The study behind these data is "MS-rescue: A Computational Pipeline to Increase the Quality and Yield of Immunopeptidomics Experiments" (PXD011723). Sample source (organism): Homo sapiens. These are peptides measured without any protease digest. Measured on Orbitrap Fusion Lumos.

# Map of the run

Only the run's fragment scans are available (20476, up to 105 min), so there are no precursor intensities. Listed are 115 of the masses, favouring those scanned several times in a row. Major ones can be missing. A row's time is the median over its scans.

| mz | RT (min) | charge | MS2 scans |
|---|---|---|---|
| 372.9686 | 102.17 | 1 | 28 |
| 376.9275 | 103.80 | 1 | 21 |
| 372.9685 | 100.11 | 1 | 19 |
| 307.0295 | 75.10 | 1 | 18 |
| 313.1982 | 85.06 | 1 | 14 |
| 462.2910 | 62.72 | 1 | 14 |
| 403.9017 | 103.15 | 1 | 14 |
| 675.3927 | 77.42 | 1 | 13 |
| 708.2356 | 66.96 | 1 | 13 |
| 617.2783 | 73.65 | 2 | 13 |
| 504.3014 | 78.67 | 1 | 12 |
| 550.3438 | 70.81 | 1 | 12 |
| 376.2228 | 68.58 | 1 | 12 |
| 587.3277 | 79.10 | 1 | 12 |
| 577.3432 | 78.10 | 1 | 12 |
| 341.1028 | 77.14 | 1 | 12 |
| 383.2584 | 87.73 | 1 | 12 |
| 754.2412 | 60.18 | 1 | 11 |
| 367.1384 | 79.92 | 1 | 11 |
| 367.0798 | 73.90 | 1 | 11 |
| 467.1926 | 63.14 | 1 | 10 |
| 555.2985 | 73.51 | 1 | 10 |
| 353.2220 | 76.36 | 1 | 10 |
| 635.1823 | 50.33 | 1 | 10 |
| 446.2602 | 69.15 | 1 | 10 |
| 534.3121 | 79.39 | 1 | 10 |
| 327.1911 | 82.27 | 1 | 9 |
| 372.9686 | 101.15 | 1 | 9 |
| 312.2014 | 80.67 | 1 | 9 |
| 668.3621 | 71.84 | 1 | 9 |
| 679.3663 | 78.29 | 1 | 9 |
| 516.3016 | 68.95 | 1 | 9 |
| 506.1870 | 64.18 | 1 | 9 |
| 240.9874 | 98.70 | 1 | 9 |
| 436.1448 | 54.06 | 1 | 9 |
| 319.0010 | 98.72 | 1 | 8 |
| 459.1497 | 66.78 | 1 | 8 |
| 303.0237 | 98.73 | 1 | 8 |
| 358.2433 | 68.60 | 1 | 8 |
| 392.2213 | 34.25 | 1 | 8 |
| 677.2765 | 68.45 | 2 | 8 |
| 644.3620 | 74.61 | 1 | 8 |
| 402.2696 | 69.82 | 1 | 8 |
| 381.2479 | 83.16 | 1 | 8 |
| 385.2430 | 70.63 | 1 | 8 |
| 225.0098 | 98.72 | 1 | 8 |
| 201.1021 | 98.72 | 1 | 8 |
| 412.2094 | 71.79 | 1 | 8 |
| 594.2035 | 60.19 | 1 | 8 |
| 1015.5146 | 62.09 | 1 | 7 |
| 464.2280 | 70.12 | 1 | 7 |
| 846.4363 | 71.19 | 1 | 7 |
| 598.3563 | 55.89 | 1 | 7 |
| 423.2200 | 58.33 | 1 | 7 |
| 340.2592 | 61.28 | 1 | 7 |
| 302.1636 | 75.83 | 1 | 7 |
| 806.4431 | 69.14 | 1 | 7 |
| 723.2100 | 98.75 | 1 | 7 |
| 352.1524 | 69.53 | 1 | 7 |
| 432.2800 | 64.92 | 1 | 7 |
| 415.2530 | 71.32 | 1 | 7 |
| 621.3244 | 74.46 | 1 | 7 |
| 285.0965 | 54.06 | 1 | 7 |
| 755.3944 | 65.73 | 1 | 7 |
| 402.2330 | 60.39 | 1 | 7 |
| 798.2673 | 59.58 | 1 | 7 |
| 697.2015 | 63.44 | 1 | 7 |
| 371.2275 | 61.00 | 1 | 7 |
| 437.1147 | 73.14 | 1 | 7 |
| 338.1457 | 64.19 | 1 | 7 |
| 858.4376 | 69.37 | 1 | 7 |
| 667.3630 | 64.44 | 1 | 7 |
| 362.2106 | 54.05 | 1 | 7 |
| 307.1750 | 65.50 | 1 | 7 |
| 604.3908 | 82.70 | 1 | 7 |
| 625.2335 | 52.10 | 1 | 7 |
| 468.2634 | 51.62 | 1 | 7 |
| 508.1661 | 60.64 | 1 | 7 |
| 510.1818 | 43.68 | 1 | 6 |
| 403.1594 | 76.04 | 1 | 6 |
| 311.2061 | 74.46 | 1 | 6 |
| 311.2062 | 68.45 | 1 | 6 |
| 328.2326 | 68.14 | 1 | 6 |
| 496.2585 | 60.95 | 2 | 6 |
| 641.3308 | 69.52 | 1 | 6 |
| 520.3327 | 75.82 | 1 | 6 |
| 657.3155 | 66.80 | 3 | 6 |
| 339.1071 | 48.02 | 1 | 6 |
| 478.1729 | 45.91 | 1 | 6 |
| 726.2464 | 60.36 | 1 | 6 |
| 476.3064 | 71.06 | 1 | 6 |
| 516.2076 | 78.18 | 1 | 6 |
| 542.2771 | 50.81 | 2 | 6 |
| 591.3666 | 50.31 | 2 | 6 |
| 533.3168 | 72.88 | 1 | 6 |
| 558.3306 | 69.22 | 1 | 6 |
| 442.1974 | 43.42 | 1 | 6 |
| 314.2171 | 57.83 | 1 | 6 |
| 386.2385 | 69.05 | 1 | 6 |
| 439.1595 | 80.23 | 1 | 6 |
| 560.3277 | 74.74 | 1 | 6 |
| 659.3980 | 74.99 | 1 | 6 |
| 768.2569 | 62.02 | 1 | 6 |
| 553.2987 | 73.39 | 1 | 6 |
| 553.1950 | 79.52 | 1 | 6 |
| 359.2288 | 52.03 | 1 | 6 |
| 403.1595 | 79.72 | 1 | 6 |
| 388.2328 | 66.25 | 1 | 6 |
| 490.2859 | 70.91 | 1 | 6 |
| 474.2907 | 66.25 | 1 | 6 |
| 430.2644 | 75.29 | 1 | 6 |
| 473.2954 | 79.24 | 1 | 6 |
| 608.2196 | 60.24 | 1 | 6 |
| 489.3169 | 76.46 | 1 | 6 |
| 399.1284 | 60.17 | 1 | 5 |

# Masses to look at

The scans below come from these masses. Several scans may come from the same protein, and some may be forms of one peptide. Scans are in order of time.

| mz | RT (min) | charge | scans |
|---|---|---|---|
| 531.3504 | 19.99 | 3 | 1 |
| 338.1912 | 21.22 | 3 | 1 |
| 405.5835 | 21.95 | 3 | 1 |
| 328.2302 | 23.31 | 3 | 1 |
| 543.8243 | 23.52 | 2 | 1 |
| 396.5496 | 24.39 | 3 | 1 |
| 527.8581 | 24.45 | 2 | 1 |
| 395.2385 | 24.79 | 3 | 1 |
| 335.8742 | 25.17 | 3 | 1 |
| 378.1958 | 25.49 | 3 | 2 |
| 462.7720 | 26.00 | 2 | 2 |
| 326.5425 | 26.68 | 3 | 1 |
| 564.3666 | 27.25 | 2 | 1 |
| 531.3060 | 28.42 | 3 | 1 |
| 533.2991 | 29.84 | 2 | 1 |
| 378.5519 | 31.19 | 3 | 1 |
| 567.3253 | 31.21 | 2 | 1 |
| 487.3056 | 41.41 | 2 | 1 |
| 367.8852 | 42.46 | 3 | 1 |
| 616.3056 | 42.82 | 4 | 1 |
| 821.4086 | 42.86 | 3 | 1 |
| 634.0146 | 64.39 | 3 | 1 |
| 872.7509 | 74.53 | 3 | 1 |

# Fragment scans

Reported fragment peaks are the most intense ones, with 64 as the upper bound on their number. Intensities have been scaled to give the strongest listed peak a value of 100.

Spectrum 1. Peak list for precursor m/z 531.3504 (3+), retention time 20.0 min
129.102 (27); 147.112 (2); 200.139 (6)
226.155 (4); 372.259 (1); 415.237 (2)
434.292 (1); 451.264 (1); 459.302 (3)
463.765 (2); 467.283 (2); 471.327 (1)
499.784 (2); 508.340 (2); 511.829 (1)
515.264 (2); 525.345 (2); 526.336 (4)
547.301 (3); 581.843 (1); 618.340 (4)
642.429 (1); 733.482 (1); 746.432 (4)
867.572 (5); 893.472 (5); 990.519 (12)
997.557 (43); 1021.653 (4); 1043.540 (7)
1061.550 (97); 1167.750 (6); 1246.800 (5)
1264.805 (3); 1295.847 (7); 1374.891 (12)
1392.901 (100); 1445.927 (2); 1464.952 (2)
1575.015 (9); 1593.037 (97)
Assigned peaks: 147.11 is y(1) | 372.26 is y(3) | 642.43 is y(6) | 867.57 is y(8) | 434.29 is y(8)++ | 1167.75 is y(11) | 1295.85 is y(12) | 1392.90 is y(13) | 200.14 is b(2) | 526.34 is b(5) | 1021.65 is b(10) | 1445.93 is b(14) | 129.10 is y(1)-H2O | 1374.89 is y(13)-H2O | 525.35 is parent-H2O+++
Candidate sequences: {"AKPKTAKPKAAKPKK": 0.99}

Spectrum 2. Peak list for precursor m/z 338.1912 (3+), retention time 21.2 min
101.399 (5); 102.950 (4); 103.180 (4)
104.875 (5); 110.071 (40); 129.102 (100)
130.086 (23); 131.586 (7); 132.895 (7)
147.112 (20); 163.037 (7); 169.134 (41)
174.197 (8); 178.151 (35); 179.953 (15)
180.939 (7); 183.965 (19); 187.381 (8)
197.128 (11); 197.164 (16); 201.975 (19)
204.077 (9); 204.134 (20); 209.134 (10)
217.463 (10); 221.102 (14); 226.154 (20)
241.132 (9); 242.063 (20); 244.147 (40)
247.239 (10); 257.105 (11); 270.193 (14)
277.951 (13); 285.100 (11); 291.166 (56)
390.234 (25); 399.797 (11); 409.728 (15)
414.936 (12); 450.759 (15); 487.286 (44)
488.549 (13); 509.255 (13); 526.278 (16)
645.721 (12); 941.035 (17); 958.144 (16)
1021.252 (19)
Assigned peaks: 147.11 is y(1) | 204.13 is y(2) | 291.17 is y(3) | 390.23 is y(4) | 487.29 is y(5) | 244.15 is y(5)++ | 526.28 is b(4) | 129.10 is y(1)-H2O | 130.09 is y(1)-NH3 | 509.26 is b(4)-NH3 | 110.07 is Imm-H
Candidate sequences: {"KIM(ox)HPVSGK": 0.99}

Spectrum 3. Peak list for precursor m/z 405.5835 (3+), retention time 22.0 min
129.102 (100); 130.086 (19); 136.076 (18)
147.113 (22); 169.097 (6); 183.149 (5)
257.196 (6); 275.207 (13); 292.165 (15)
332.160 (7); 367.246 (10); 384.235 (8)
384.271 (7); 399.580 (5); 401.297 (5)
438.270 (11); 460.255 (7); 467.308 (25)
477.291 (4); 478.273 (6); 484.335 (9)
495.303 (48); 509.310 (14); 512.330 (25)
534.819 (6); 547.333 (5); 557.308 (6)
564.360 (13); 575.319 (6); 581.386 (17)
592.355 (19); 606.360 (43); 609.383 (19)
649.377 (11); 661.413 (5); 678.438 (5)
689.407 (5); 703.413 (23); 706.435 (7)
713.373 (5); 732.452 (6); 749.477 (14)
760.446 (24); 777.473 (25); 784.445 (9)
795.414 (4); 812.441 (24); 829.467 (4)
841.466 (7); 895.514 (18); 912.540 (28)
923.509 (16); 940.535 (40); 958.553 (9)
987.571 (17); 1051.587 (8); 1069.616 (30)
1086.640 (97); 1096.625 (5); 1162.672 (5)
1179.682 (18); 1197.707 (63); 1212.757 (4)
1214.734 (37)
Assigned peaks: 147.11 is y(1) | 275.21 is y(2) | 438.27 is y(3) | 509.31 is y(4) | 606.36 is y(5) | 703.41 is y(6) | 987.57 is y(8) | 1086.64 is y(9) | 384.27 is b(3) | 512.33 is b(4) | 609.38 is b(5) | 706.44 is b(6) | 777.47 is b(7) | 940.54 is b(8) | 534.82 is b(9)++ | 129.10 is y(1)-H2O | 130.09 is y(1)-NH3 | 257.20 is y(2)-H2O | 1069.62 is y(9)-NH3 | 367.25 is b(3)-NH3 | 495.30 is b(4)-NH3 | 592.36 is b(5)-NH3 | 689.41 is b(6)-NH3 | 760.45 is b(7)-NH3 | 923.51 is b(8)-NH3 | 484.34 is a(4) | 581.39 is a(5) | 678.44 is a(6) | 749.48 is a(7) | 912.54 is a(8) | 399.58 is parent-H2O+++ | 1214.73 is parent | 169.10 is int. PA | 292.17 is int. YK | 332.16 is int. PAY | 384.24 is int. VRQ | 460.26 is int. PAYK | 557.31 is int. PPAYK | 136.08 is Imm-Y
Candidate sequences: {"KVRQPPAYKK": 0.99}

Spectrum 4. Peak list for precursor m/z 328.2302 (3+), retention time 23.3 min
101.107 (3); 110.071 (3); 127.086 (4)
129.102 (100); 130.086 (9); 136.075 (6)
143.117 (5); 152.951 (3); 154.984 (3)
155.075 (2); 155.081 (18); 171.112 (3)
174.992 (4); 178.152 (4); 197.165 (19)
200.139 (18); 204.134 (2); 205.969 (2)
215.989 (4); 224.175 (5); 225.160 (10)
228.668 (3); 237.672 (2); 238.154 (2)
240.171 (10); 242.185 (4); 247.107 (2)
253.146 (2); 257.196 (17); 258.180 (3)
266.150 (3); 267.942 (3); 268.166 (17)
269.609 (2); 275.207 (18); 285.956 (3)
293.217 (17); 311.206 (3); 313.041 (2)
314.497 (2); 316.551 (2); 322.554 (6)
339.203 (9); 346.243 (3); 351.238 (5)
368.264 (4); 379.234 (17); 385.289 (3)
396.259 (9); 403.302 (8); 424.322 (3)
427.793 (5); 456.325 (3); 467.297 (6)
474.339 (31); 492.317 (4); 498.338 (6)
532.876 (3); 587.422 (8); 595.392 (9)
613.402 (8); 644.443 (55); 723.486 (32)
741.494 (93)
Assigned peaks: 275.21 is y(2) | 403.30 is y(3) | 474.34 is y(4) | 237.67 is y(4)++ | 587.42 is y(5) | 644.44 is y(6) | 741.49 is y(7) | 427.79 is y(8)++ | 242.19 is b(2) | 396.26 is b(4) | 129.10 is y(1)-H2O | 130.09 is y(1)-NH3 | 257.20 is y(2)-H2O | 258.18 is y(2)-NH3 | 385.29 is y(3)-H2O | 456.33 is y(4)-H2O | 224.18 is b(2)-H2O | 225.16 is b(2)-NH3 | 379.23 is b(4)-NH3 | 492.32 is b(5)-NH3 | 101.11 is a(1) | 368.26 is a(4) | 322.55 is parent-NH3+++ | 127.09 is int. PG-CO | 143.12 is int. GI-CO | 155.08 is int. PG | 171.11 is int. GI | 200.14 is int. AK | 268.17 is int. LPG | 339.20 is int. PGIA | 467.30 is int. PGIAK | 595.39 is int. PGIAKK
Candidate sequences: {"KLPGIAKKK": 0.99}

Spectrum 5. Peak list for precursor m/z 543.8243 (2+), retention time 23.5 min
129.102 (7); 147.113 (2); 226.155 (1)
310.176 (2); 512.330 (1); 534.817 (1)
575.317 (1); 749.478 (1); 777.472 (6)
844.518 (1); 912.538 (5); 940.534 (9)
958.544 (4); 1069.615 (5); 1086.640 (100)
Compared with scan 3, the neutral mass is about 128.09 Da lighter. The peaks in common include that scan's b(4), b(7), b(8) and y(1). Moved by the same mass: scan 3's y(3) to 310.18 (y(2) here), y(6) to 575.32 (y(5) here), y(9) to 958.54 (y(8) here).
Assigned peaks: 147.11 is y(1) | 310.18 is y(2) | 575.32 is y(5) | 958.54 is y(8) | 512.33 is b(4) | 777.47 is b(7) | 940.53 is b(8) | 129.10 is y(1)-H2O | 749.48 is a(7) | 912.54 is a(8) | 534.82 is parent-H2O++ | 1086.64 is parent
Candidate sequences: {"KVRQPPAYK": 0.99}

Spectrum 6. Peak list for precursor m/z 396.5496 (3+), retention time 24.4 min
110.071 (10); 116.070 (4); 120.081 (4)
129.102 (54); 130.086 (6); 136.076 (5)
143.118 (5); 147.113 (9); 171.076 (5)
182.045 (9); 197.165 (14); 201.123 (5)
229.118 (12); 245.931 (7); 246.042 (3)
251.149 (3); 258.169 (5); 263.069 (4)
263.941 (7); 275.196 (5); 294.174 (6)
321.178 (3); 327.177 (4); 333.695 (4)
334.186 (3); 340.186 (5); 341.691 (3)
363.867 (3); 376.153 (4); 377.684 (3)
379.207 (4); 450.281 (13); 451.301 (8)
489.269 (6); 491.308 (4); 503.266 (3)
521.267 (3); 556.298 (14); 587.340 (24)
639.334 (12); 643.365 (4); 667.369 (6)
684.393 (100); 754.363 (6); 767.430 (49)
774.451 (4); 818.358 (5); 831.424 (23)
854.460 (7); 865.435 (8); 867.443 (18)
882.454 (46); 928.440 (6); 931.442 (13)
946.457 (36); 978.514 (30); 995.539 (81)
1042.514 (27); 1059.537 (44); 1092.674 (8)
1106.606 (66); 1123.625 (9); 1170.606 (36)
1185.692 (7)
Assigned peaks: 147.11 is y(1) | 450.28 is y(3) | 587.34 is y(4) | 294.17 is y(4)++ | 684.39 is y(5) | 831.42 is y(6) | 946.46 is y(7) | 1059.54 is y(8) | 521.27 is b(8)++ | 129.10 is y(1)-H2O | 130.09 is y(1)-NH3 | 667.37 is y(5)-NH3 | 334.19 is y(5)-NH3++ | 767.43 is y(6)-CH4SO | 882.45 is y(7)-CH4SO | 928.44 is y(7)-H2O | 995.54 is y(8)-CH4SO | 1042.51 is y(8)-NH3 | 340.19 is b(3)-NH3 | 376.15 is int. IDM(ox) | 110.07 is Imm-H | 120.08 is Imm-F
Candidate sequences: {"KIDM(ox)PHRFK": 0.99}

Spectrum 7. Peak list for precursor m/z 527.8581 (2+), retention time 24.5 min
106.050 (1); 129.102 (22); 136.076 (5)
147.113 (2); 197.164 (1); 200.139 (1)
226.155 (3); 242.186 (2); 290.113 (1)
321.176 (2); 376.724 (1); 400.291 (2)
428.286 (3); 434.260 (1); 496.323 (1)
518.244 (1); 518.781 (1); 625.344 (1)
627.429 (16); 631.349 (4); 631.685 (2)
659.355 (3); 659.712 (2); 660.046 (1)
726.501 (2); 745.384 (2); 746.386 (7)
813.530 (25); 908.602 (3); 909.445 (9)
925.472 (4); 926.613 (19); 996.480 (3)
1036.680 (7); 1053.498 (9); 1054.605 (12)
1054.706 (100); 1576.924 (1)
Assigned peaks: 147.11 is y(1) | 627.43 is y(5) | 726.50 is y(6) | 813.53 is y(7) | 926.61 is y(8) | 242.19 is b(2) | 428.29 is b(4) | 908.60 is b(8) | 129.10 is y(1)-H2O | 400.29 is a(4) | 1054.71 is parent
Candidate sequences: {"KLSVPVRKK": 0.99}

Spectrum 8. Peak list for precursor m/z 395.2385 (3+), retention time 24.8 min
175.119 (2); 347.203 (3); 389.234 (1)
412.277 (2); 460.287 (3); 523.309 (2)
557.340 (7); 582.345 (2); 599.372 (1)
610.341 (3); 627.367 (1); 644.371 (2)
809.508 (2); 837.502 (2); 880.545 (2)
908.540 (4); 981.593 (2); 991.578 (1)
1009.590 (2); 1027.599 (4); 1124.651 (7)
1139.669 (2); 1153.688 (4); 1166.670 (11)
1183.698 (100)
Assigned peaks: 175.12 is y(1) | 347.20 is y(3) | 460.29 is y(4) | 557.34 is y(5) | 644.37 is y(6) | 1027.60 is y(9) | 412.28 is b(3) | 627.37 is b(5) | 837.50 is b(7) | 908.54 is b(8) | 1009.59 is b(9) | 523.31 is b(4)-NH3 | 610.34 is b(5)-NH3 | 991.58 is b(9)-H2O | 599.37 is a(5) | 809.51 is a(7) | 880.55 is a(8) | 981.59 is a(9) | 389.23 is parent-H2O+++ | 1183.70 is parent
Candidate sequences: {"RVRQSPLATR": 0.99}

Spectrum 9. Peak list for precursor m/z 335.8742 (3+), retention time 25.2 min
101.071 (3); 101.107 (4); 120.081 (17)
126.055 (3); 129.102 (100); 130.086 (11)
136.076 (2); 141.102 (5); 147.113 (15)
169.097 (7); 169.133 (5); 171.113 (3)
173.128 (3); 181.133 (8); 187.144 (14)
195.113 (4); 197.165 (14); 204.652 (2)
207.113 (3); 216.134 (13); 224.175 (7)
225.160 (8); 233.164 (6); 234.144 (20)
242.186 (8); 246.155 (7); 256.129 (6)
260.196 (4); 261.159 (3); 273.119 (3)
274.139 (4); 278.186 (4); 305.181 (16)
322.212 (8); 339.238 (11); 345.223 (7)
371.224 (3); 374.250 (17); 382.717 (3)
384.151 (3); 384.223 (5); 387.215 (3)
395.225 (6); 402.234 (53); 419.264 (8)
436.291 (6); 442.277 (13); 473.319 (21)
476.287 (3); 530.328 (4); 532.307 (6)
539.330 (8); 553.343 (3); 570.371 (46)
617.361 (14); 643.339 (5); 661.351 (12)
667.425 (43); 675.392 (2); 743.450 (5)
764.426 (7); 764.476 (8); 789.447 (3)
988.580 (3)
Assigned peaks: 147.11 is y(1) | 234.14 is y(2) | 305.18 is y(3) | 402.23 is y(4) | 530.33 is y(5) | 617.36 is y(6) | 764.43 is y(7) | 382.72 is y(7)++ | 242.19 is b(2) | 476.29 is b(4) | 129.10 is y(1)-H2O | 130.09 is y(1)-NH3 | 216.13 is y(2)-H2O | 384.22 is y(4)-H2O | 224.18 is b(2)-H2O | 225.16 is b(2)-NH3 | 101.11 is a(1) | 256.13 is int. PAS | 120.08 is Imm-F
Candidate sequences: {"KLFSKPASK": 0.99}

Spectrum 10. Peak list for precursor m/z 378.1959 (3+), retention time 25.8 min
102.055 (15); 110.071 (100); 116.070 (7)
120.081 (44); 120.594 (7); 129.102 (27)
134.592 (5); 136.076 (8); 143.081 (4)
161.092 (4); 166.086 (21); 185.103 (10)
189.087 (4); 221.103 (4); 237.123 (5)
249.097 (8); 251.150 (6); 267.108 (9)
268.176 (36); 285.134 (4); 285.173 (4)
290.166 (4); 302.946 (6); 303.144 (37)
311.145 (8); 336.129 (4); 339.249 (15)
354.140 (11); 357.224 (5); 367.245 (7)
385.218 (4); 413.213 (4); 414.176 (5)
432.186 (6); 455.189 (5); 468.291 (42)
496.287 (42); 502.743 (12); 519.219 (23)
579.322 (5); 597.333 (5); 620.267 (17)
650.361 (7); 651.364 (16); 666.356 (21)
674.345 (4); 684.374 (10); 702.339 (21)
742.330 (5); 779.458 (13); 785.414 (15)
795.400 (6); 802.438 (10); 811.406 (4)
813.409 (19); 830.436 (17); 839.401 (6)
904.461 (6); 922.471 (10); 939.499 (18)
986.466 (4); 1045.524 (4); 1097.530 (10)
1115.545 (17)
Assigned peaks: 166.09 is y(1) | 303.14 is y(2) | 432.19 is y(3) | 519.22 is y(4) | 620.27 is y(5) | 502.74 is y(8)++ | 830.44 is b(7) | 285.13 is y(2)-H2O | 414.18 is y(3)-H2O | 986.47 is y(8)-H2O | 268.18 is b(2)-NH3 | 134.59 is b(2)-NH3++ | 367.25 is b(3)-NH3 | 496.29 is b(4)-NH3 | 597.33 is b(5)-NH3 | 813.41 is b(7)-NH3 | 802.44 is a(7) | 161.09 is int. TS-CO | 189.09 is int. TS | 249.10 is int. EH-H2O | 267.11 is int. EH | 336.13 is int. SEH-H2O | 354.14 is int. SEH | 385.22 is int. RVE | 455.19 is int. TSEH | 102.06 is Imm-E | 110.07 is Imm-H | 120.08 is Imm-F
Candidate sequences: {"KRVETSEHF": 0.99}

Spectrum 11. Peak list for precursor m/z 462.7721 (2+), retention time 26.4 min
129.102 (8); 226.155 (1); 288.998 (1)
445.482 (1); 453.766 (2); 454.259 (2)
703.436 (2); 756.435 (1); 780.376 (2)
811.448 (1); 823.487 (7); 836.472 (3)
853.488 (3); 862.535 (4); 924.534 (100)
Assigned peaks: 756.44 is y(7) | 853.49 is y(8) | 836.47 is y(8)-NH3 | 453.77 is parent-H2O++ | 454.26 is parent-NH3++ | 924.53 is parent
Candidate sequences: {"APRRPGIGT": 0.90}

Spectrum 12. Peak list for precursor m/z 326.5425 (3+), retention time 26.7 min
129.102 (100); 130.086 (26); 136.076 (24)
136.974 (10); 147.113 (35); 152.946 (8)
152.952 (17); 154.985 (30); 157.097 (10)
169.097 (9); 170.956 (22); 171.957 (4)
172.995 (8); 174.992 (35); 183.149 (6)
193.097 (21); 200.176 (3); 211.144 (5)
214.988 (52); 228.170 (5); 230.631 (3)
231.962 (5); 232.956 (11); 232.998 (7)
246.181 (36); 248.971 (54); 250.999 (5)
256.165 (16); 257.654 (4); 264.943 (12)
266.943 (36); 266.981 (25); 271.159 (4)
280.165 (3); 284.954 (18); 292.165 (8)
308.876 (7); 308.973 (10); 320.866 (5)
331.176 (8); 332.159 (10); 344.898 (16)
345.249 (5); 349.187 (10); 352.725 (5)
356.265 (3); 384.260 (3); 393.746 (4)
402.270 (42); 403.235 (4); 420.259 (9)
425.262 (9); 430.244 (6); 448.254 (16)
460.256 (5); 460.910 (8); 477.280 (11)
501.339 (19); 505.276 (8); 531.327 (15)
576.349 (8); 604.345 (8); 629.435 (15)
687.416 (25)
Assigned peaks: 147.11 is y(1) | 246.18 is y(2) | 345.25 is y(3) | 402.27 is y(4) | 501.34 is y(5) | 629.44 is y(6) | 425.26 is y(8)++ | 349.19 is b(3) | 477.28 is b(4) | 576.35 is b(5) | 129.10 is y(1)-H2O | 130.09 is y(1)-NH3 | 228.17 is y(2)-H2O | 384.26 is y(4)-H2O | 169.10 is b(2)-NH3 | 331.18 is b(3)-H2O | 332.16 is b(3)-NH3 | 460.26 is b(4)-NH3 | 230.63 is b(4)-NH3++ | 280.17 is b(5)-NH3++ | 320.87 is parent-NH3+++ | 256.17 is int. VGV | 448.25 is int. GYKV | 136.08 is Imm-Y
Candidate sequences: {"KGYKVGVVK": 0.99}

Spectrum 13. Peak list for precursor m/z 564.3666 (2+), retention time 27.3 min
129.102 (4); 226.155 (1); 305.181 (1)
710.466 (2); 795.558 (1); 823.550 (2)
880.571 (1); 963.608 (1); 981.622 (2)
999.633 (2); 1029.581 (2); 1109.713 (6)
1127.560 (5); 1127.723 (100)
Assigned peaks: 305.18 is y(3) | 710.47 is b(6) | 823.55 is b(7) | 880.57 is b(8) | 981.62 is b(9) | 129.10 is y(1)-H2O | 963.61 is b(9)-H2O | 795.56 is a(7) | 1127.72 is parent
Candidate sequences: {"RVNKVIIGTK": 0.90, "KPRIISKGTK": 0.05}

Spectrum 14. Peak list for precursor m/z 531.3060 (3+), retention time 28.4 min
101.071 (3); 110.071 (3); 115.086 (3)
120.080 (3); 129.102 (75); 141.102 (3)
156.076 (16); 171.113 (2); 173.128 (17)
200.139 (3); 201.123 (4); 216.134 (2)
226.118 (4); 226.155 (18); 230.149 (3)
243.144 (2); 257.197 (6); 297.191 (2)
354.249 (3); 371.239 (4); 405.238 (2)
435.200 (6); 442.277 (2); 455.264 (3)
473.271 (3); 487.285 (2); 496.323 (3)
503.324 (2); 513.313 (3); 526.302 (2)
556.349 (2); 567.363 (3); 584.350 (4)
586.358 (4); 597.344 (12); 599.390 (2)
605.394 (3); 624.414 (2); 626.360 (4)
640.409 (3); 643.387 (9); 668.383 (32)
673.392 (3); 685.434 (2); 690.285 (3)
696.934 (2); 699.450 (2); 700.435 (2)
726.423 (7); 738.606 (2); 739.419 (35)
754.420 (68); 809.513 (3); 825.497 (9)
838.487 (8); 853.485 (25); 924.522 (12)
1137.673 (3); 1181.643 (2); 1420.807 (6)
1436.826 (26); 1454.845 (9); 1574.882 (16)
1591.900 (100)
Assigned peaks: 156.08 is y(1) | 526.30 is y(4) | 597.34 is y(5) | 668.38 is y(6) | 739.42 is y(7) | 838.49 is y(8) | 455.26 is y(13)+++ | 626.36 is b(6) | 754.42 is b(7) | 853.49 is b(8) | 924.52 is b(9) | 1436.83 is b(14) | 201.12 is a(2) | 726.42 is a(7) | 825.50 is a(8) | 1591.90 is parent | 371.24 is int. NKK | 442.28 is int. ANKK | 101.07 is Imm-Q | 110.07 is Imm-H
Candidate sequences: {"LDRIAGQVAAANKKH": 0.99}

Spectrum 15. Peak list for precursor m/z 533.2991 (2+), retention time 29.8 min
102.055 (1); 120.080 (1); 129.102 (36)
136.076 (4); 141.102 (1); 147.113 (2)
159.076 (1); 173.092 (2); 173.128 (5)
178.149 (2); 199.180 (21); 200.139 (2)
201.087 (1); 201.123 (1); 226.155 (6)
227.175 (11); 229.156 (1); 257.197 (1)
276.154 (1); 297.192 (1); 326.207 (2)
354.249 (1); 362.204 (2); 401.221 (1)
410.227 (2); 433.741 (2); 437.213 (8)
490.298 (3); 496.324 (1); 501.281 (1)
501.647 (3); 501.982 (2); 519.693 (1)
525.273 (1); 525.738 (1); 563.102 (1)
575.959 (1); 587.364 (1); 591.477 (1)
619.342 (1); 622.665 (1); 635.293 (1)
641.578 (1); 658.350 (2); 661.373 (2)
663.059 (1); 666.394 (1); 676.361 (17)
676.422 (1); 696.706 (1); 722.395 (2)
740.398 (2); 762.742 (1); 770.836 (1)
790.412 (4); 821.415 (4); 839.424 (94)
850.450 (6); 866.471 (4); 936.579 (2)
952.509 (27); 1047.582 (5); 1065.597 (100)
Assigned peaks: 147.11 is y(1) | 362.20 is y(4) | 490.30 is y(5) | 619.34 is y(6) | 676.36 is y(7) | 839.42 is y(8) | 952.51 is y(9) | 227.18 is b(2) | 129.10 is y(1)-H2O | 658.35 is y(7)-H2O | 821.42 is y(8)-H2O | 199.18 is a(2) | 1065.60 is parent | 159.08 is int. GT | 102.06 is Imm-E | 136.08 is Imm-Y
Candidate sequences: {"LLYGEKGTGK": 0.99}

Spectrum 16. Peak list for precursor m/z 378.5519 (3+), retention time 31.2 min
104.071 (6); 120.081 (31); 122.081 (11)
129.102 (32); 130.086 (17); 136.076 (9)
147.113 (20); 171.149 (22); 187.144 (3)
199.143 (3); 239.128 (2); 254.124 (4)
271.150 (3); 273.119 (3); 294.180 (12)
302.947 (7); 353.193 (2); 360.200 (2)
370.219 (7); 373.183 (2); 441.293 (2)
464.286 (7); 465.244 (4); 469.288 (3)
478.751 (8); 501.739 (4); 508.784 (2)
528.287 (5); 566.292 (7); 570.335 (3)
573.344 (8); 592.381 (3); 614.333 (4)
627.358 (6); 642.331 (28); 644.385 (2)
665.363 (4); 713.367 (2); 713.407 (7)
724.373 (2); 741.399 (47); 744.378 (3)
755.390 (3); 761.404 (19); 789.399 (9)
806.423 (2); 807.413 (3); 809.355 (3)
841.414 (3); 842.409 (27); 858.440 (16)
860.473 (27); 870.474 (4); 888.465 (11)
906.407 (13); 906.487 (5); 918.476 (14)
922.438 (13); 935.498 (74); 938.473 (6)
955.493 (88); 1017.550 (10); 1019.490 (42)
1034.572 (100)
Assigned peaks: 147.11 is y(1) | 294.18 is y(2) | 465.24 is y(4) | 566.29 is y(5) | 665.36 is y(6) | 935.50 is y(8) | 1034.57 is y(9) | 199.14 is b(2) | 469.29 is b(4) | 129.10 is y(1)-H2O | 130.09 is y(1)-NH3 | 918.48 is y(8)-NH3 | 1017.55 is y(9)-NH3 | 508.78 is y(9)-H2O++ | 171.15 is a(2) | 441.29 is a(4) | 273.12 is int. TGN | 370.22 is int. VNR | 120.08 is Imm-F
Candidate sequences: {"VVNRVTGNFK": 0.99}

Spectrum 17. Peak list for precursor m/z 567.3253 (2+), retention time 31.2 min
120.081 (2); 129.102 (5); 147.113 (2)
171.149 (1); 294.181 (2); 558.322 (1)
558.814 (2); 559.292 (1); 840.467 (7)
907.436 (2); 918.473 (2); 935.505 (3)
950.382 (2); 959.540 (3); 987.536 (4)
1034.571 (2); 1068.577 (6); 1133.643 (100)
The same neutral mass as scan 16, in a different charge state and at about the same time. Shared peaks include that scan's y(1), y(2), y(8) and y(9).
Assigned peaks: 147.11 is y(1) | 294.18 is y(2) | 935.51 is y(8) | 1034.57 is y(9) | 840.47 is b(8) | 987.54 is b(9) | 129.10 is y(1)-H2O | 918.47 is y(8)-NH3 | 171.15 is a(2) | 959.54 is a(9) | 558.32 is parent-H2O++ | 558.81 is parent-NH3++ | 1133.64 is parent | 120.08 is Imm-F
Candidate sequences: {"VVNRVTGNFK": 0.90}

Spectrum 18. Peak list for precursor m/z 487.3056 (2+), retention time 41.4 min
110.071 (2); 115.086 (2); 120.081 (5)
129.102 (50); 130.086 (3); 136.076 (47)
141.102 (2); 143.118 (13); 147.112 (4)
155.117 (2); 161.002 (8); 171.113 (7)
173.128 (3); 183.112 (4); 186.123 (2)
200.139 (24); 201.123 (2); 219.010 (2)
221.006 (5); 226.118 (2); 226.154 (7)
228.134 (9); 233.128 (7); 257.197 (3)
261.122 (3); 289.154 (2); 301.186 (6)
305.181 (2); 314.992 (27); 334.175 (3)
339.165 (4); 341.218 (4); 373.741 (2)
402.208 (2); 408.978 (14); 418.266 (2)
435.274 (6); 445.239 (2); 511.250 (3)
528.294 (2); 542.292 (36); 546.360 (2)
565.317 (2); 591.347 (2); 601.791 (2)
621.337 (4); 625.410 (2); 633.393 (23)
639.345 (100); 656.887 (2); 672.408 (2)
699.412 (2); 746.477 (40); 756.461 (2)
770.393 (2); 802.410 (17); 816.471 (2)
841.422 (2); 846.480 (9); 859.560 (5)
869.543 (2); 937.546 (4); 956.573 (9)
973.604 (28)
Assigned peaks: 147.11 is y(1) | 305.18 is y(3) | 418.27 is y(4) | 546.36 is y(5) | 633.39 is y(6) | 746.48 is y(7) | 373.74 is y(7)++ | 859.56 is y(8) | 228.13 is b(2) | 341.22 is b(3) | 756.46 is b(7) | 129.10 is y(1)-H2O | 130.09 is y(1)-NH3 | 201.12 is y(2)-NH3 | 200.14 is a(2) | 973.60 is parent
Candidate sequences: {"NLISKLSAK": 0.99}
Looks chimeric with: GIYPPGSPGK (2+, m/z 486.76): 171.11 is b(2) | 301.19 is y(3) | 334.18 is b(3) | 445.24 is y(5) | 542.29 is y(6) | 639.35 is y(7) | 802.41 is y(8)

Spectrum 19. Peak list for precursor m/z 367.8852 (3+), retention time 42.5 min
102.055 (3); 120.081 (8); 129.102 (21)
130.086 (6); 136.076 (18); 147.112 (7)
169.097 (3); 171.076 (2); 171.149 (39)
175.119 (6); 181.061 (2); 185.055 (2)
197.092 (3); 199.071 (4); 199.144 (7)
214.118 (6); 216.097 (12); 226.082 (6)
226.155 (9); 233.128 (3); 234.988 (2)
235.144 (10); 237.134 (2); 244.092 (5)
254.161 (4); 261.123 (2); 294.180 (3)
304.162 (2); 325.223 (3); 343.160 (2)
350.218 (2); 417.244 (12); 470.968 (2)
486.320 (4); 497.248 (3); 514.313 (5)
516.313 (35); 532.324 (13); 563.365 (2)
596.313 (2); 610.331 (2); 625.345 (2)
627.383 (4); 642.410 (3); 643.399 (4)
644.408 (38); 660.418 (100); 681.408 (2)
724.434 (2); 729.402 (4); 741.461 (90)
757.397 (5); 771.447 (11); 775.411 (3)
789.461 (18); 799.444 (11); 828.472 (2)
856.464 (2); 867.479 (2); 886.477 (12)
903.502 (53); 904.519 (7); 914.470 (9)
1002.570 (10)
Assigned peaks: 147.11 is y(1) | 294.18 is y(2) | 563.37 is y(4) | 660.42 is y(5) | 789.46 is y(6) | 903.50 is y(7) | 1002.57 is y(8) | 199.14 is b(2) | 129.10 is y(1)-H2O | 130.09 is y(1)-NH3 | 771.45 is y(6)-H2O | 886.48 is y(7)-NH3 | 171.15 is a(2) | 214.12 is int. VN | 216.10 is int. NE-CO | 226.08 is int. NE-H2O | 244.09 is int. NE | 254.16 is int. PR | 343.16 is int. VNE | 497.25 is int. NEPR | 514.31 is int. PRIF | 102.06 is Imm-E | 120.08 is Imm-F
Candidate sequences: {"VVNEPRIFK": 0.99}

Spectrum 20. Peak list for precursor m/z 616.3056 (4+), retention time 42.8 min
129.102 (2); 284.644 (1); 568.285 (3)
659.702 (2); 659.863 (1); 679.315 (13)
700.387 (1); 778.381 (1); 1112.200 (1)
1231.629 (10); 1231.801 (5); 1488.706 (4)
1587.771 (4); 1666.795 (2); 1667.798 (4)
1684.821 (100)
Assigned peaks: 1488.71 is y(13) | 1587.77 is y(14) | 1684.82 is y(15) | 679.32 is b(6) | 778.38 is b(7) | 1667.80 is y(15)-NH3
Candidate sequences: {"AHLDNQVPVESPRAISRTNEND": 0.60}

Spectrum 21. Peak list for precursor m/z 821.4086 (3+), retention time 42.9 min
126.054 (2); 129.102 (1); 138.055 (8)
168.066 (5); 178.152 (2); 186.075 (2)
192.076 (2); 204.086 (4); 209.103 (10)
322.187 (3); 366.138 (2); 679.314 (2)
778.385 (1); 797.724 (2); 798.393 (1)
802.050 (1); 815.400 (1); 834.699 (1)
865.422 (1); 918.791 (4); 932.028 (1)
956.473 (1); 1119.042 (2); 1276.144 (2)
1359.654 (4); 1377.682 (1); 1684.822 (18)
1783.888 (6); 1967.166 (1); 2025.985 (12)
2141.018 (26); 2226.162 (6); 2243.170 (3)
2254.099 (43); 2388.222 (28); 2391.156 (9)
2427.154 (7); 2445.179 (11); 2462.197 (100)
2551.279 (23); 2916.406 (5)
Assigned peaks: 1359.65 is y(12) | 1684.82 is y(15) | 1783.89 is y(16) | 956.47 is y(17)++ | 2025.99 is y(18) | 2141.02 is y(19) | 2254.10 is y(20) | 2391.16 is y(21) | 797.72 is y(21)+++ | 209.10 is b(2) | 322.19 is b(3) | 679.31 is b(6) | 778.39 is b(7) | 1119.04 is y(20)-NH3++ | 815.40 is parent-H2O+++ | 2462.20 is parent
Candidate sequences: {"AHLDNQVPVESPRAISRTNEND": 0.90}

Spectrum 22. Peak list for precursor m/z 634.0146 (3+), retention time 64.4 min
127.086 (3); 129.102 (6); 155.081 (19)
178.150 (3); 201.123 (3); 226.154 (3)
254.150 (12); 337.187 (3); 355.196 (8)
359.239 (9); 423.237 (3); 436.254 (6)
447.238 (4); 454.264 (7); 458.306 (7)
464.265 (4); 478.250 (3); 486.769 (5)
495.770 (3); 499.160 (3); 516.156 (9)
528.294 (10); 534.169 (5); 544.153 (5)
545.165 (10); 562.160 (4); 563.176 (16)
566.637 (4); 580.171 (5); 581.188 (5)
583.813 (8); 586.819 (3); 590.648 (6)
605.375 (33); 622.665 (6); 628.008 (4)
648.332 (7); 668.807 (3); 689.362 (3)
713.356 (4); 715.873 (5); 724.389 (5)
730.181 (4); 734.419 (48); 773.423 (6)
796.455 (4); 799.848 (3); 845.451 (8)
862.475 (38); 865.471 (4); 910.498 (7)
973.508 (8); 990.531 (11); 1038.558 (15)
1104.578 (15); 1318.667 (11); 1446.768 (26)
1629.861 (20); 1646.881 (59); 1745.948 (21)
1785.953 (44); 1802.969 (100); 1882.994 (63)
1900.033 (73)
Assigned peaks: 359.24 is y(3) | 458.31 is y(4) | 605.38 is y(5) | 734.42 is y(6) | 862.48 is y(7) | 990.53 is y(8) | 495.77 is y(8)++ | 1104.58 is y(9) | 1318.67 is y(11) | 1446.77 is y(12) | 773.42 is y(13)++ | 1646.88 is y(14) | 1745.95 is y(15) | 1802.97 is y(16) | 155.08 is b(2) | 254.15 is b(3) | 355.20 is b(4) | 454.26 is b(5) | 796.46 is b(8) | 910.50 is b(9) | 1038.56 is b(10) | 583.81 is b(11)++ | 648.33 is b(12)++ | 845.45 is y(7)-NH3 | 973.51 is y(8)-NH3 | 486.77 is y(8)-H2O++ | 1629.86 is y(14)-NH3 | 1785.95 is y(16)-NH3 | 337.19 is b(4)-H2O | 436.25 is b(5)-H2O | 447.24 is b(9)-NH3++ | 713.36 is b(13)-NH3++ | 127.09 is a(2) | 226.15 is a(3) | 628.01 is parent-H2O+++ | 1900.03 is parent | 201.12 is int. VT
Candidate sequences: {"PGVTVKDVNQQEFVRAL": 0.99}

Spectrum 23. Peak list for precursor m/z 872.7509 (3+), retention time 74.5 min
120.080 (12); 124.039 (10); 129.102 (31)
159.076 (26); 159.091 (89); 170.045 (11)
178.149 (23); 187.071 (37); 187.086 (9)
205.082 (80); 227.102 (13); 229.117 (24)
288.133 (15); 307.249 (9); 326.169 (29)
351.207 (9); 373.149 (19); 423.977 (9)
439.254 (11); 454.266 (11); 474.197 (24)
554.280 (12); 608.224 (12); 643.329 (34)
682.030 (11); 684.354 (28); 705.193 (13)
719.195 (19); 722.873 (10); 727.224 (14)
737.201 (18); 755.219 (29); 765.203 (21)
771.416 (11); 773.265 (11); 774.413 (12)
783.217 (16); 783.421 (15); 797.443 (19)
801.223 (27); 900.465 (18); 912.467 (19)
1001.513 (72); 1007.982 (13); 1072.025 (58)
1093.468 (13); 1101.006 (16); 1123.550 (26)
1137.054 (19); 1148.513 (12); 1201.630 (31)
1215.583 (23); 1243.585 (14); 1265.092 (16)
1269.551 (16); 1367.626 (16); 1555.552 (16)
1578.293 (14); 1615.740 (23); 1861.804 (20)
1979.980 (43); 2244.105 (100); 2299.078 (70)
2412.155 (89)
Assigned peaks: 205.08 is y(2) | 643.33 is y(6) | 771.42 is y(7) | 900.47 is y(8) | 1001.51 is y(9) | 1201.63 is y(11) | 1979.98 is y(18) | 1072.03 is y(19)++ | 2244.11 is y(20) | 1215.58 is y(21)++ | 187.07 is b(2) | 373.15 is b(3) | 474.20 is b(4) | 1615.74 is b(14) | 2299.08 is b(20) | 2412.16 is b(21) | 159.08 is a(2) | 227.10 is int. PE | 229.12 is int. EV | 288.13 is int. WT | 326.17 is int. PEV | 439.25 is int. PEVI | 454.27 is int. KPEV | 554.28 is int. PEVID | 120.08 is Imm-F | 159.09 is Imm-W
Candidate sequences: {"GEWTYDDATKTFTVTEKPEVIDA": 0.99}

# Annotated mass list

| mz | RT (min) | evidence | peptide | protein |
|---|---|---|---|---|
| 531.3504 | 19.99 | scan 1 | AKPKTAKPKAAKPKK | H1-4 |
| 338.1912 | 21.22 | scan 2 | KIM(ox)HPVSGK | NUDT9 |
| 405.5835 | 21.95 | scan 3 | KVRQPPAYKK | STIL |
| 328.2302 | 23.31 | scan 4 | KLPGIAKKK | RTN3 |
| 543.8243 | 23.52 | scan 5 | KVRQPPAYK | STIL |
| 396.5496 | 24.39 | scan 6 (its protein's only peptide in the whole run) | KIDM(ox)PHRFK | PRKCQ (rests on one peptide) |
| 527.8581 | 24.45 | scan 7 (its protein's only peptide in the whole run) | KLSVPVRKK | ATRX (rests on one peptide) |
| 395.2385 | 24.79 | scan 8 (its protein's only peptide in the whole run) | RVRQSPLATR | PEX14 (rests on one peptide) |
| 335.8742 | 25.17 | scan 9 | KLFSKPASK | KDM3A |
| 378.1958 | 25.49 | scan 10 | KRVETSEHF | TMPO |
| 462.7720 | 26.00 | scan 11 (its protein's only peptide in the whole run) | APRRPGIGT | AGO1 (rests on one peptide) |
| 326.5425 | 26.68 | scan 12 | KGYKVGVVK | MSH3 |
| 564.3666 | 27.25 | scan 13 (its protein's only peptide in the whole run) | RVNKVIIGTK | EIF2B2 (rests on one peptide) |
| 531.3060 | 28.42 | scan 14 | LDRIAGQVAAANKKH | RPS19 |
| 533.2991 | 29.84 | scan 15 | LLYGEKGTGK | DAP3 |
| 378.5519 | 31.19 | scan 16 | VVNRVTGNFK | TMPO |
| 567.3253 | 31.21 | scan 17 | VVNRVTGNFK | TMPO |
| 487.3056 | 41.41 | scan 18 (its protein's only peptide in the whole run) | NLISKLSAK | ST13P5 (or a close relative) (rests on one peptide) |
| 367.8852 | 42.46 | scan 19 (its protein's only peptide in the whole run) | VVNEPRIFK | TTPAL (rests on one peptide) |
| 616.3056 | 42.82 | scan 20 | AHLDNQVPVESPRAISRTNEND (uncertain) | DAP3, if the peptide is right |
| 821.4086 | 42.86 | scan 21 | AHLDNQVPVESPRAISRTNEND | DAP3 |
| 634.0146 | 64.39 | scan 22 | PGVTVKDVNQQEFVRAL | RPS19 |
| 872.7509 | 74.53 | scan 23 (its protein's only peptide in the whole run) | GEWTYDDATKTFTVTEKPEVIDA | spg of Streptococcus sp., a contaminant (rests on one peptide) |

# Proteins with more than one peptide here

- Scans 3 and 5: 2 peptides of SCL-interrupting locus protein (STIL, Q15468). These scans cover residues 504-513 of its 1287 residues.
- Scans 10, 16 and 17: 2 peptides of Lamina-associated polypeptide 2, isoforms beta/gamma (TMPO, P42167). These scans cover residues 260-268 and 294-303 of its 454 residues.
- Scans 14 and 22: 2 peptides of Small ribosomal subunit protein eS19 (RPS19, P39019). These scans cover residues 2-18 and 131-145 of its 145 residues.
- Scans 15 and 21: 2 peptides of Small ribosomal subunit protein mS29 (DAP3, P51398). These scans cover residues 34-55 and 125-134 of its 398 residues. Scan 20 may belong here too.